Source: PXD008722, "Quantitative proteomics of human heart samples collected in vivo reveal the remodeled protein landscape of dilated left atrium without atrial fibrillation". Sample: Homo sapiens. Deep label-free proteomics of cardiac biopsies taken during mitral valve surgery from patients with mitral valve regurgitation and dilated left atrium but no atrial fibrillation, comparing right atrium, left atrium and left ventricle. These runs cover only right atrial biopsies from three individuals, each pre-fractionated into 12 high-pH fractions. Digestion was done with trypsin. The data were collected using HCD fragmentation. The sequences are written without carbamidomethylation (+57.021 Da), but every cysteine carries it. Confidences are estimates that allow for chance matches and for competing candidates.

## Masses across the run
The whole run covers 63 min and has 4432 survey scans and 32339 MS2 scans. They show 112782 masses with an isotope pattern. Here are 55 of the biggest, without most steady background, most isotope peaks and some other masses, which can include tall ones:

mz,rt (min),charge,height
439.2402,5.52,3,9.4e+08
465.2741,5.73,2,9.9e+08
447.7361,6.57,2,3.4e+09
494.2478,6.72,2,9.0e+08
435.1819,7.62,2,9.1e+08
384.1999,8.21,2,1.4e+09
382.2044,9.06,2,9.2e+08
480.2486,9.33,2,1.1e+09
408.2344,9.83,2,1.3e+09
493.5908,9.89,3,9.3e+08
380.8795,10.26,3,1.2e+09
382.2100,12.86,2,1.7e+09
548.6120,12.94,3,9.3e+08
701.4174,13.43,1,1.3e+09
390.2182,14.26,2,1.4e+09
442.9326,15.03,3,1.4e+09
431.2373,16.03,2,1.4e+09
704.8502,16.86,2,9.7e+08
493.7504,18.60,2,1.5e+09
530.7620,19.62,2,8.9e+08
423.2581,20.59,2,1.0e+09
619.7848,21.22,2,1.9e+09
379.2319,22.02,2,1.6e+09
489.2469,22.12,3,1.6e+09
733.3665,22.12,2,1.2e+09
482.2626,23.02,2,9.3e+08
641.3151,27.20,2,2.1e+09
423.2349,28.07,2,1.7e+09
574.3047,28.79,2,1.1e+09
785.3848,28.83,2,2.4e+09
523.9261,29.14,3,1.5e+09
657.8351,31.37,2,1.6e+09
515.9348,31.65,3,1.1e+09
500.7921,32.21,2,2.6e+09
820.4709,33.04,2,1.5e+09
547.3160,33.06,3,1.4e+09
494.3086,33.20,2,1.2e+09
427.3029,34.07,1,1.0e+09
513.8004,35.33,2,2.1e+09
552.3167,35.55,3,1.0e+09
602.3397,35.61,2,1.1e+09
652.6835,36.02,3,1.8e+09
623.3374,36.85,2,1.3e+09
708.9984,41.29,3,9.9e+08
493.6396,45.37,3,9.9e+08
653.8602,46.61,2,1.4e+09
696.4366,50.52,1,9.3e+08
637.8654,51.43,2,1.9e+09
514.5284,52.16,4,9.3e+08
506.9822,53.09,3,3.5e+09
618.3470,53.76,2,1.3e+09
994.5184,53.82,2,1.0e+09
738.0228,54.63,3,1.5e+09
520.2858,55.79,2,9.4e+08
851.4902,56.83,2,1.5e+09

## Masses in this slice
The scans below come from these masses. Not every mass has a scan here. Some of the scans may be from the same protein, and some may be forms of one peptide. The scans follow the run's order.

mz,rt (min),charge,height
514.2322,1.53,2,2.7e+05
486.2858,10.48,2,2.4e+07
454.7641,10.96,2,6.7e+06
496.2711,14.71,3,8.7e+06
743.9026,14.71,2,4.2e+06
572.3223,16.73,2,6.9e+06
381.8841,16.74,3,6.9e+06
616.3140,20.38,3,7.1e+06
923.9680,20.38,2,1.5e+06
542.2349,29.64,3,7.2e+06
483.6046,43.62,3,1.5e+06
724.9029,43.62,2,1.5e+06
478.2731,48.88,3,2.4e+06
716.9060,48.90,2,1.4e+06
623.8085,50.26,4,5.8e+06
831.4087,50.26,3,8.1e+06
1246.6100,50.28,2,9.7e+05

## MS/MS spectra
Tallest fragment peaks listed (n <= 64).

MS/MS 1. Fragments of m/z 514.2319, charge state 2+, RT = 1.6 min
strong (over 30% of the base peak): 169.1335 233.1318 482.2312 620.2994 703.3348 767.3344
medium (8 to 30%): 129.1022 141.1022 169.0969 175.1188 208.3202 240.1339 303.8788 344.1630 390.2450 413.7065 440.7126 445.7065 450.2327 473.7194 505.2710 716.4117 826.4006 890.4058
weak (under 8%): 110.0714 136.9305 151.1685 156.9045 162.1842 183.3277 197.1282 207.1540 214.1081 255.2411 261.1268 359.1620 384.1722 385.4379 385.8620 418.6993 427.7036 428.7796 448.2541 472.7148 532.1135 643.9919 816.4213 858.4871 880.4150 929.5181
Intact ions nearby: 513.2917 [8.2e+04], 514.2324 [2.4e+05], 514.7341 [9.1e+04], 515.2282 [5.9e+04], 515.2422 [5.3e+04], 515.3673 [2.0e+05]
Suggested sequence: M(+15.99)IM(+15.99)DDSKR (prob. 99%)
From: Neuropilin-1 (NRP1, O14786)
Peak assignments: [(233.1318, "a2"), (482.2312, "precursor-CH4SO++"), (767.3344, "y6"), (703.3348, "y6-CH4SO"), (620.2994, "y5"), (175.1188, "y1"), (440.7126, "y7++"), (505.2710, "y4"), (344.1630, "b3-CH4SO"), (390.2450, "y3"), (880.4150, "y7"), (384.1722, "y6++"), (261.1268, "b2"), (816.4213, "y7-CH4SO"), (197.1282, "b2-CH4SO")]

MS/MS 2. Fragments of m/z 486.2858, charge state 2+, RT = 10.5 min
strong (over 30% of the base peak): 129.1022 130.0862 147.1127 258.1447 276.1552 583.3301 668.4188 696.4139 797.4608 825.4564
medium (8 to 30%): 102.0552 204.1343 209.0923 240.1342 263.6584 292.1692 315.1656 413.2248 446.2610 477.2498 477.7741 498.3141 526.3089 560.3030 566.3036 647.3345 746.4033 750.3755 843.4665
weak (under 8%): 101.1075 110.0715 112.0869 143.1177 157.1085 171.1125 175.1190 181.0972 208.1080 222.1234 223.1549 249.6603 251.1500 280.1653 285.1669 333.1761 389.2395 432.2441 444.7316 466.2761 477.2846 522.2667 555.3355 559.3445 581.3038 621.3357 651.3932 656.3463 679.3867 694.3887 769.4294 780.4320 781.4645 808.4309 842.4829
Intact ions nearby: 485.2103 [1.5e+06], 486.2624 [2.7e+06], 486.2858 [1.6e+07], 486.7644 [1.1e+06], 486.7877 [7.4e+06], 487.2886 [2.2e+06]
Suggested sequence: RQQLGIEK (prob. 99%)
From: Large ribosomal subunit protein mL44 (MRPL44, Q9H9J2)
Peak assignments: [(583.3301, "b5"), (696.4139, "b6"), (825.4564, "b7"), (668.4188, "a6"), (129.1022, "y1-H2O"), (147.1127, "y1"), (258.1447, "y2-H2O"), (130.0862, "y1-NH3"), (797.4608, "a7"), (276.1552, "y2"), (102.0552, "E immonium"), (413.2248, "b3"), (477.7741, "precursor-NH3++"), (526.3089, "b4"), (498.3141, "a4"), (292.1692, "b5++"), (263.6584, "b4++"), (566.3036, "b5-NH3"), (446.2610, "y4"), (679.3867, "b6-NH3"), (808.4309, "b7-NH3"), (477.2846, "precursor-H2O++"), (143.1177, "internal-LG-CO"), (285.1669, "b2"), (171.1125, "internal-LG"), (559.3445, "y5"), (389.2395, "y3"), (555.3355, "a5"), (101.1075, "K immonium"), (112.0869, "R-NH3 immonium")]

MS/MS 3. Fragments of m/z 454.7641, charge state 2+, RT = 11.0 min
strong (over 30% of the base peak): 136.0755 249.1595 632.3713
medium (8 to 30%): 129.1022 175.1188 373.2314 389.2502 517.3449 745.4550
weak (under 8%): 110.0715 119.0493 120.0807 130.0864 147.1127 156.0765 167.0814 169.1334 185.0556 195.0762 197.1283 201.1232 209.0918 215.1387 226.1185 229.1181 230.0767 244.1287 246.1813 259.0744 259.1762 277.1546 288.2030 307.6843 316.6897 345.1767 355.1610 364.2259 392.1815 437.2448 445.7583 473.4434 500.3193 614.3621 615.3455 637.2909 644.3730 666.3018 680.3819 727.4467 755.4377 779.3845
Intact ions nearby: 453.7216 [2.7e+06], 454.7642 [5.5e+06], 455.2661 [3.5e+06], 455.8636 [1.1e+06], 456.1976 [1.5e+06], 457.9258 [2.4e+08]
Suggested sequence: YIDKTIR (prob. 99%)
From: U6 snRNA-associated Sm-like protein LSm7 (LSM7, Q9UK45)
Peak assignments: [(632.3713, "y5"), (136.0755, "Y immonium"), (249.1595, "a2"), (517.3449, "y4"), (745.4550, "y6"), (389.2502, "y3"), (175.1188, "y1"), (373.2314, "y6++"), (316.6897, "y5++"), (615.3455, "y5-NH3"), (277.1546, "b2"), (614.3621, "y5-H2O"), (244.1287, "internal-DK"), (288.2030, "y2"), (259.1762, "y4++"), (392.1815, "b3"), (307.6843, "y5-H2O++"), (500.3193, "y4-NH3"), (364.2259, "y6-H2O++"), (229.1181, "internal-ID"), (445.7583, "precursor-H2O++"), (727.4467, "y6-H2O"), (201.1232, "internal-ID-CO"), (345.1767, "internal-DKT"), (197.1283, "internal-TI-H2O"), (215.1387, "internal-TI")]

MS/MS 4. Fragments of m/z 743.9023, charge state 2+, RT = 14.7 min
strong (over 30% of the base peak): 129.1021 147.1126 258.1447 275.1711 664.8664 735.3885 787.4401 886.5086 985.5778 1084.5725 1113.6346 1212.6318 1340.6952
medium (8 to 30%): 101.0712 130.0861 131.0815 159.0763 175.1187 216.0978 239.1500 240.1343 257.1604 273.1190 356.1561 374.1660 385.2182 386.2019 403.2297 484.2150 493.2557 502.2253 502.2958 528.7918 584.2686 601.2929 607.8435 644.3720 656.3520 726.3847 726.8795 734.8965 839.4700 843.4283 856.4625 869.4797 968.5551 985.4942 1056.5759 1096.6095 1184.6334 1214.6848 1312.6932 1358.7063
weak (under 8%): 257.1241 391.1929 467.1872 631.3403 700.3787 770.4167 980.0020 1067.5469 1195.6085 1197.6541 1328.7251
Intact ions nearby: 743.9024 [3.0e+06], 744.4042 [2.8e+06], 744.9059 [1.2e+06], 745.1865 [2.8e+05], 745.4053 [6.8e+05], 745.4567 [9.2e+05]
Suggested sequence: SANTQVVREVQQK (prob. 99%)
From: Rho GTPase-activating protein 1 (ARHGAP1, Q07960)
Peak assignments: [(1212.6318, "b11"), (735.3885, "precursor-NH3++"), (1084.5725, "b10"), (258.1447, "y2-NH3"), (129.1021, "y1-H2O"), (886.5086, "y7"), (147.1126, "y1"), (985.5778, "y8"), (664.8664, "y11++"), (1113.6346, "y9"), (275.1711, "y2"), (787.4401, "y6"), (1340.6952, "b12"), (1056.5759, "a10"), (257.1604, "y2-H2O"), (386.2019, "y3-NH3"), (734.8965, "precursor-H2O++"), (1214.6848, "y10"), (101.0712, "Q immonium"), (607.8435, "y10++"), (1184.6334, "a11"), (374.1660, "b4"), (130.0861, "y1-NH3"), (159.0763, "b2"), (131.0815, "a2"), (385.2182, "y6-H2O++"), (1312.6932, "a12"), (869.4797, "y7-NH3"), (856.4625, "b8"), (968.5551, "y8-NH3"), (273.1190, "b3"), (216.0978, "internal-NT"), (484.2150, "b5-H2O"), (356.1561, "b4-H2O"), (656.3520, "y11-NH3++"), (601.2929, "b6"), (502.2253, "b5"), (1096.6095, "y9-NH3"), (403.2297, "y3"), (502.2958, "y4"), (584.2686, "b6-NH3"), (493.2557, "b9++"), (1328.7251, "y11"), (1195.6085, "b11-NH3"), (770.4167, "y6-NH3"), (700.3787, "y12++"), (1197.6541, "y10-NH3"), (631.3403, "y5"), (257.1241, "internal-QQ"), (1067.5469, "b10-NH3")]

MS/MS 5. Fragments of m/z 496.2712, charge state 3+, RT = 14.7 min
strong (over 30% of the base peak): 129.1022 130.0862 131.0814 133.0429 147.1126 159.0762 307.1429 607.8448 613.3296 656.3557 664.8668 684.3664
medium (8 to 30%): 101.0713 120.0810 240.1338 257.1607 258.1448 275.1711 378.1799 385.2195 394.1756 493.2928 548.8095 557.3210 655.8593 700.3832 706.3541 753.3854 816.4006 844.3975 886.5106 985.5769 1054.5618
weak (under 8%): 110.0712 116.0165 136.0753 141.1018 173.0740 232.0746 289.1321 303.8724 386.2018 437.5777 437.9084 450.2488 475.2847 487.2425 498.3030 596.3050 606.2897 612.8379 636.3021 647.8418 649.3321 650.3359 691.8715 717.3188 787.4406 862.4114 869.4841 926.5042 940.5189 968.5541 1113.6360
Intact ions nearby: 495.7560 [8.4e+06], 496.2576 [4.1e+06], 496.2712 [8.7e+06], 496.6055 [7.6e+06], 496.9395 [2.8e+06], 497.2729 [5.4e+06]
Same neutral mass as scan 4, in a different charge state and at about the same time. Shared peaks include scan 4's y2, y6, y7, y8, y9, y10++, y11++ and y12++.
Suggested sequence: SANTQVVREVQQK (prob. 99%)
From: Rho GTPase-activating protein 1 (ARHGAP1, Q07960)
Peak assignments: [(131.0814, "a2"), (613.3296, "y5-H2O"), (129.1022, "y1-H2O"), (664.8668, "y11++"), (147.1126, "y1"), (130.0862, "y1-NH3"), (656.3557, "y11-NH3++"), (607.8448, "y10++"), (159.0762, "b2"), (385.2195, "y6-H2O++"), (258.1448, "y2-NH3"), (557.3210, "y9++"), (101.0713, "Q immonium"), (985.5769, "y8"), (655.8593, "y11-H2O++"), (275.1711, "y2"), (257.1607, "y2-H2O"), (886.5106, "y7"), (493.2928, "y8++"), (700.3832, "y12++"), (548.8095, "y9-NH3++"), (691.8715, "y12-NH3++"), (869.4841, "y7-NH3"), (386.2018, "y3-NH3"), (968.5541, "y8-NH3"), (1113.6360, "y9"), (787.4406, "y6")]

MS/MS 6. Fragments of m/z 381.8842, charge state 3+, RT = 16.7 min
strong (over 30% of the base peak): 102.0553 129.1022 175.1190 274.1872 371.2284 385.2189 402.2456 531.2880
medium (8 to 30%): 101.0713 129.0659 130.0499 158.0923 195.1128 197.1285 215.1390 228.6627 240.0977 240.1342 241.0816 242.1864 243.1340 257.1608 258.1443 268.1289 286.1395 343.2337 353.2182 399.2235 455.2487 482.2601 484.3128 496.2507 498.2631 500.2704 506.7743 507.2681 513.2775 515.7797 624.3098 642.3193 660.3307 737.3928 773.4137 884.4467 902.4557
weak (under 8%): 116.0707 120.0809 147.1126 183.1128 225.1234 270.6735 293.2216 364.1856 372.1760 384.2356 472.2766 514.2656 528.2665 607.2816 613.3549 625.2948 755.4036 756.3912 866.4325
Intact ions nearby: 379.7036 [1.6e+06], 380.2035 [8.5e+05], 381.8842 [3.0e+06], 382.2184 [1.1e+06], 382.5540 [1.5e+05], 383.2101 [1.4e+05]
Suggested sequence: LKELEEQVR (prob. 99%)
From: KN motif and ankyrin repeat domain-containing protein 1 (KANK1, Q14678)
Peak assignments: [(175.1190, "y1"), (531.2880, "y4"), (402.2456, "y3"), (274.1872, "y2"), (102.0553, "E immonium"), (385.2189, "y3-NH3"), (371.2284, "b3"), (513.2775, "y4-H2O"), (240.1342, "internal-KE-H2O"), (773.4137, "y6"), (642.3193, "y5-H2O"), (660.3307, "y5"), (902.4557, "y7"), (158.0923, "y1-NH3"), (515.7797, "y8++"), (353.2182, "b3-H2O"), (884.4467, "y7-H2O"), (507.2681, "y8-NH3++"), (242.1864, "b2"), (500.2704, "internal-KELE"), (506.7743, "y8-H2O++"), (343.2337, "a3"), (215.1390, "internal-EL-CO"), (101.0713, "Q immonium"), (257.1608, "y2-NH3"), (258.1443, "internal-KE"), (484.3128, "b4"), (243.1340, "internal-EL"), (384.2356, "y3-H2O"), (514.2656, "y4-NH3"), (755.4036, "y6-H2O"), (613.3549, "b5"), (225.1234, "internal-EL-H2O"), (756.3912, "y6-NH3"), (372.1760, "internal-ELE")]

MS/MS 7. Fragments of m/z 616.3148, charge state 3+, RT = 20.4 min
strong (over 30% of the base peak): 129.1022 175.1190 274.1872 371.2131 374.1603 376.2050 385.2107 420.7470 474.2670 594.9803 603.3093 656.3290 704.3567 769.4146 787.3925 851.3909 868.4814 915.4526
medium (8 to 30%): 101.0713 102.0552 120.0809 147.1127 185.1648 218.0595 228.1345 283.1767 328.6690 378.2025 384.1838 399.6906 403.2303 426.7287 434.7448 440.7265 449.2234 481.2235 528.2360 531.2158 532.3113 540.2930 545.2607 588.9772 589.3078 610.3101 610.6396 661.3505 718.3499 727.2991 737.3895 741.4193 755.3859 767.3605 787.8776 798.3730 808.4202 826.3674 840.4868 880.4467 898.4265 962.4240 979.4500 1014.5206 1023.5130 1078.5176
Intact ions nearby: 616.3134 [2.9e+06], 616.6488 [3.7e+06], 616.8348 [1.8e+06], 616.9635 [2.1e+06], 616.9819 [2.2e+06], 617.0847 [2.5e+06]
Suggested sequence: GCRPGKIVQM(+15.99)TEAEVR (prob. 99%)
From: Serine/threonine-protein phosphatase PP1-beta catalytic subunit (PPP1CB, P62140)
Peak assignments: [(274.1872, "y2"), (594.9803, "precursor-CH4SO+++"), (787.3925, "y7-CH4SO"), (704.3567, "y6"), (656.3290, "b6"), (915.4526, "y8-CH4SO"), (474.2670, "y4"), (603.3093, "y5"), (769.4146, "b7"), (851.3909, "y7"), (175.1190, "y1"), (374.1603, "b3"), (385.2107, "b7++"), (376.2050, "b7-H2O++"), (868.4814, "b8"), (979.4500, "y8"), (741.4193, "a7"), (840.4868, "a8"), (434.7448, "b8++"), (1014.5206, "y9-CH4SO"), (610.6396, "precursor-NH3+++"), (481.2235, "y8-H2O++"), (101.0713, "Q immonium"), (610.3101, "precursor-H2O+++"), (228.1345, "internal-VQ"), (403.2303, "y3"), (218.0595, "b2"), (962.4240, "y8-NH3"), (1078.5176, "y9"), (528.2360, "b5"), (283.1767, "internal-PGK"), (328.6690, "b6++"), (102.0552, "E immonium"), (737.3895, "y13++")]

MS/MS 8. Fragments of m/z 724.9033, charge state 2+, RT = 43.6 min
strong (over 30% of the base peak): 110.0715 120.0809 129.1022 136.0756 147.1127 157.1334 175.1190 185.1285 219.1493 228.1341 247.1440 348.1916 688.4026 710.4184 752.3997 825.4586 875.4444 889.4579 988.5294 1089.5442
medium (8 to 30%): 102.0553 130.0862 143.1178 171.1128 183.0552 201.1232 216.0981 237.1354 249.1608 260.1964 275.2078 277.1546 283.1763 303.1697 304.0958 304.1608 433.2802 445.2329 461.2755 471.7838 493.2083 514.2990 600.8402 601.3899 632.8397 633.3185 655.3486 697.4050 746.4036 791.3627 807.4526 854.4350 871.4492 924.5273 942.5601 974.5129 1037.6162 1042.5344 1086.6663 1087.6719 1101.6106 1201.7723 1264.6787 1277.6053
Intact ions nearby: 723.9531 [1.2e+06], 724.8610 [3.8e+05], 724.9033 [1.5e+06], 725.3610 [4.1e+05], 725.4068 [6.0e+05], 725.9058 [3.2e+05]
Suggested sequence: ALYIVHPTM(+15.99)FIK (prob. 99%)
From: Rho GTPase-activating protein 1 (ARHGAP1, Q07960)
Peak assignments: [(136.0756, "Y immonium"), (348.1916, "b3"), (752.3997, "y6"), (120.0809, "F immonium"), (688.4026, "y6-CH4SO"), (129.1022, "y1-H2O"), (889.4579, "y7"), (110.0715, "H immonium"), (988.5294, "y8"), (157.1334, "a2"), (147.1127, "y1"), (185.1285, "b2"), (825.4586, "y7-CH4SO"), (924.5273, "y8-CH4SO"), (461.2755, "b4"), (277.1546, "internal-LY"), (871.4492, "y7-H2O"), (130.0862, "y1-NH3"), (249.1608, "internal-LY-CO"), (1101.6106, "y9"), (697.4050, "b6"), (445.2329, "y7++"), (433.2802, "a4"), (655.3486, "y5"), (493.2083, "internal-PTM(+15.99)F"), (1264.6787, "y10"), (237.1354, "internal-VH"), (1037.6162, "y9-CH4SO"), (632.8397, "y10++"), (1042.5344, "b9"), (260.1964, "y2"), (600.8402, "y10-CH4SO++")]
Probable co-eluting peptide: VAGMDVELTVEER/2 at m/z 724.36, with b2 171.1128, y1 175.1190, b3 228.1341, y2 304.1608, y5 633.3185, y6 746.4036, y7 875.4444, y8 974.5129, y9 1089.5442, y11 1277.6053

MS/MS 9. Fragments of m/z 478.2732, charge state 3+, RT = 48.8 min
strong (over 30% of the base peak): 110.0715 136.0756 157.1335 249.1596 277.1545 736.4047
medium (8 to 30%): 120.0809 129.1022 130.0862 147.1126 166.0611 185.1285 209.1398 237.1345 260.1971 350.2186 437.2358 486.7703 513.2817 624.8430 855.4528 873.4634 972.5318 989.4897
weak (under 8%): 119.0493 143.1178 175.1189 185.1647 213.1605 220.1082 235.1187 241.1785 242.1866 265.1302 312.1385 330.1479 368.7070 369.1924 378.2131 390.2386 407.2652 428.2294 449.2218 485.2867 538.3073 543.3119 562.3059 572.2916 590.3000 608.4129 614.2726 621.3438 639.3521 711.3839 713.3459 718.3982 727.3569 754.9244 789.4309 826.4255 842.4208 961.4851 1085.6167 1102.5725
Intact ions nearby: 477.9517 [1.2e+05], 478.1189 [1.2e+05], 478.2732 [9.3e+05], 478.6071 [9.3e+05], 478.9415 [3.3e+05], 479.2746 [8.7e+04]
Relative to scan 8, this peptide measures about 15.99 Da lighter. The peaks in common include that scan's b2, y1 and y2. Moved by the same mass, divided by the ion's charge: scan 8's y5 to 639.3521, y6 to 736.4047, y7 to 873.4634, y7++ to 437.2358, y8 to 972.5318.
Suggested sequence: ALYIVHPTMFIK (prob. 99%)
From: Rho GTPase-activating protein 1 (ARHGAP1, Q07960)
Peak assignments: [(157.1335, "a2"), (736.4047, "y6"), (136.0756, "Y immonium"), (110.0715, "H immonium"), (249.1596, "internal-LY-CO"), (277.1545, "internal-LY"), (147.1126, "y1"), (437.2358, "y7++"), (185.1285, "b2"), (237.1345, "internal-VH"), (129.1022, "y1-H2O"), (873.4634, "y7"), (972.5318, "y8"), (120.0809, "F immonium"), (130.0862, "y1-NH3"), (624.8430, "y10++"), (513.2817, "internal-YIVH"), (350.2186, "internal-IVH"), (855.4528, "y7-H2O"), (260.1971, "y2"), (209.1398, "internal-VH-CO"), (486.7703, "y8++"), (590.3000, "internal-PTMFI"), (185.1647, "internal-IV-CO"), (639.3521, "y5"), (543.3119, "y9++"), (330.1479, "internal-PTM"), (235.1187, "internal-HP"), (718.3982, "y6-H2O"), (407.2652, "y3"), (428.2294, "y7-H2O++"), (368.7070, "y6++"), (538.3073, "y4"), (1085.6167, "y9"), (312.1385, "internal-PTM-H2O"), (621.3438, "y5-H2O"), (213.1605, "internal-IV"), (242.1866, "y2-H2O"), (390.2386, "y3-NH3")]

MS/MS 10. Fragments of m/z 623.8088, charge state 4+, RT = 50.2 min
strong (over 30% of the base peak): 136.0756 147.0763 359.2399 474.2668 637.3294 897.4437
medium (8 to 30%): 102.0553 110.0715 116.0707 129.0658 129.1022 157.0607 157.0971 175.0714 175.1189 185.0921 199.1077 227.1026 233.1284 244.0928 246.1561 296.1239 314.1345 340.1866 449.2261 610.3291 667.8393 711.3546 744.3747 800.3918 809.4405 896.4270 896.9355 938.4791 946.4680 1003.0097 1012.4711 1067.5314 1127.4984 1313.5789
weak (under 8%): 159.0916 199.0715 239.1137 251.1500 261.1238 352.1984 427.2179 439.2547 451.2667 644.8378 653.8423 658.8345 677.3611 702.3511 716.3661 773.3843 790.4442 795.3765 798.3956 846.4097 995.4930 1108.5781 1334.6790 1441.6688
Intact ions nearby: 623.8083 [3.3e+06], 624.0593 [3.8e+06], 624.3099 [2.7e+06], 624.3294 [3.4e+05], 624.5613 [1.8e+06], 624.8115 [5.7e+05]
Suggested sequence: SSSPELVTHLKWDDPYYDIAR (prob. 99%)
From: Rho GTPase-activating protein 1 (ARHGAP1, Q07960)
Peak assignments: [(897.4437, "y7"), (637.3294, "y5"), (136.0756, "Y immonium"), (474.2668, "y4"), (147.0763, "a2"), (359.2399, "y3"), (175.0714, "b2"), (157.0607, "b2-H2O"), (227.1026, "internal-PE"), (244.0928, "b3-H2O"), (800.3918, "y6"), (449.2261, "y7++"), (102.0553, "E immonium"), (1313.5789, "y10"), (340.1866, "internal-PEL"), (1012.4711, "y8"), (175.1189, "y1"), (1127.4984, "y9"), (896.9355, "y14++"), (1003.0097, "y16++"), (199.1077, "internal-PE-CO"), (314.1345, "internal-SPE"), (110.0715, "H immonium"), (946.4680, "y15++"), (185.0921, "internal-SP"), (296.1239, "internal-SPE-H2O"), (233.1284, "internal-PY-CO"), (157.0971, "internal-SP-CO"), (744.3747, "y18+++"), (1067.5314, "y17++"), (246.1561, "y2"), (1441.6688, "y11"), (846.4097, "y13++"), (159.0916, "W immonium"), (239.1137, "internal-TH"), (677.3611, "internal-PELVTH"), (352.1984, "internal-THL"), (451.2667, "internal-LVTH"), (427.2179, "internal-SPEL"), (261.1238, "internal-PY"), (251.1500, "internal-HL"), (439.2547, "internal-PELV")]

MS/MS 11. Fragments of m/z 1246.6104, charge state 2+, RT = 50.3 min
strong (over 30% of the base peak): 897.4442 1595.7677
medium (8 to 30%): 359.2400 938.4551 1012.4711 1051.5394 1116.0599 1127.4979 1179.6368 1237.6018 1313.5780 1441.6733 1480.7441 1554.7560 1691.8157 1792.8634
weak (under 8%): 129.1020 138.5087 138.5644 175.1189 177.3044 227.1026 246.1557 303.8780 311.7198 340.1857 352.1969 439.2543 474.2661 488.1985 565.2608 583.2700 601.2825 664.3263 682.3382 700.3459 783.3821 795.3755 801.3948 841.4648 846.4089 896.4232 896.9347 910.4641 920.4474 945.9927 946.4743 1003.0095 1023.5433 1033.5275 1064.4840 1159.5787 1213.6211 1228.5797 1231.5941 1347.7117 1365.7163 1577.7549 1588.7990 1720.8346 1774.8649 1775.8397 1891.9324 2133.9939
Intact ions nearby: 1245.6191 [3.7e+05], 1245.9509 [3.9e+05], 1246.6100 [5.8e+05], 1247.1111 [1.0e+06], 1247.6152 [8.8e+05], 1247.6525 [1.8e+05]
The same neutral mass as scan 10, at another charge and at about the same time. Recurring here: that scan's y8, y9, y10, y11, y13++, y14++, y15++ and y16++.
Suggested sequence: SSSPELVTHLKWDDPYYDIAR (prob. 99%)
From: Rho GTPase-activating protein 1 (ARHGAP1, Q07960)
Peak assignments: [(897.4442, "y7"), (1595.7677, "b14"), (1441.6733, "y11"), (1313.5780, "y10"), (1051.5394, "b10"), (1012.4711, "y8"), (359.2400, "y3"), (1554.7560, "y12"), (1792.8634, "y14"), (1237.6018, "precursor-H2O++"), (1116.0599, "y18++"), (1480.7441, "b13"), (1179.6368, "b11"), (1691.8157, "y13"), (1127.4979, "y9"), (938.4551, "b9"), (896.9347, "y14++"), (920.4474, "b9-H2O"), (175.1189, "y1"), (1003.0095, "y16++"), (946.4743, "y15++"), (846.4089, "y13++"), (227.1026, "internal-PE"), (1891.9324, "y15"), (1159.5787, "y19++"), (910.4641, "a9"), (1023.5433, "a10"), (340.1857, "internal-PEL"), (583.2700, "b6-H2O"), (601.2825, "b6"), (1347.7117, "b12-H2O"), (700.3459, "b7"), (783.3821, "b8-H2O"), (488.1985, "b5"), (1365.7163, "b12"), (474.2661, "y4"), (682.3382, "b7-H2O"), (1577.7549, "b14-H2O"), (1033.5275, "b10-H2O"), (246.1557, "y2"), (801.3948, "b8"), (439.2543, "internal-PELV"), (352.1969, "internal-THL"), (1774.8649, "y14-H2O"), (1775.8397, "y14-NH3")]

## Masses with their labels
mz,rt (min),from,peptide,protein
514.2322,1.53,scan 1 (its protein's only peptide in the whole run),M(+15.99)IM(+15.99)DDSKR,NRP1 (rests on one peptide)
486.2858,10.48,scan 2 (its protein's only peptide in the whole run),RQQLGIEK,MRPL44 (rests on one peptide)
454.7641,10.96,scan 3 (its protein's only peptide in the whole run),YIDKTIR,LSM7 (rests on one peptide)
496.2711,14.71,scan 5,SANTQVVREVQQK,ARHGAP1
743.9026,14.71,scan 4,SANTQVVREVQQK,ARHGAP1
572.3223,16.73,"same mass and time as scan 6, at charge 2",LKELEEQVR,KANK1
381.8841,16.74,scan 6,LKELEEQVR,KANK1
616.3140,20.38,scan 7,GCRPGKIVQM(+15.99)TEAEVR,PPP1CB
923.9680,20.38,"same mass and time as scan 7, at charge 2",GCRPGKIVQM(+15.99)TEAEVR,PPP1CB
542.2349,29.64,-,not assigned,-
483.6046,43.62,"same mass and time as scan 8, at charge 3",ALYIVHPTM(+15.99)FIK,ARHGAP1
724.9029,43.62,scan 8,ALYIVHPTM(+15.99)FIK,ARHGAP1
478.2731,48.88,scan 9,ALYIVHPTMFIK,ARHGAP1
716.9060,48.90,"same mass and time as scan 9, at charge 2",ALYIVHPTMFIK,ARHGAP1
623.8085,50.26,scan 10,SSSPELVTHLKWDDPYYDIAR,ARHGAP1
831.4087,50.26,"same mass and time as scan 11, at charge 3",SSSPELVTHLKWDDPYYDIAR,ARHGAP1
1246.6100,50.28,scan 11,SSSPELVTHLKWDDPYYDIAR,ARHGAP1

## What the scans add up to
- Scans 4, 5, 8, 9, 10 and 11: 3 peptides of Rho GTPase-activating protein 1 (ARHGAP1, Q07960). These scans cover residues 49-69, 157-168 and 284-296 of its 439 residues.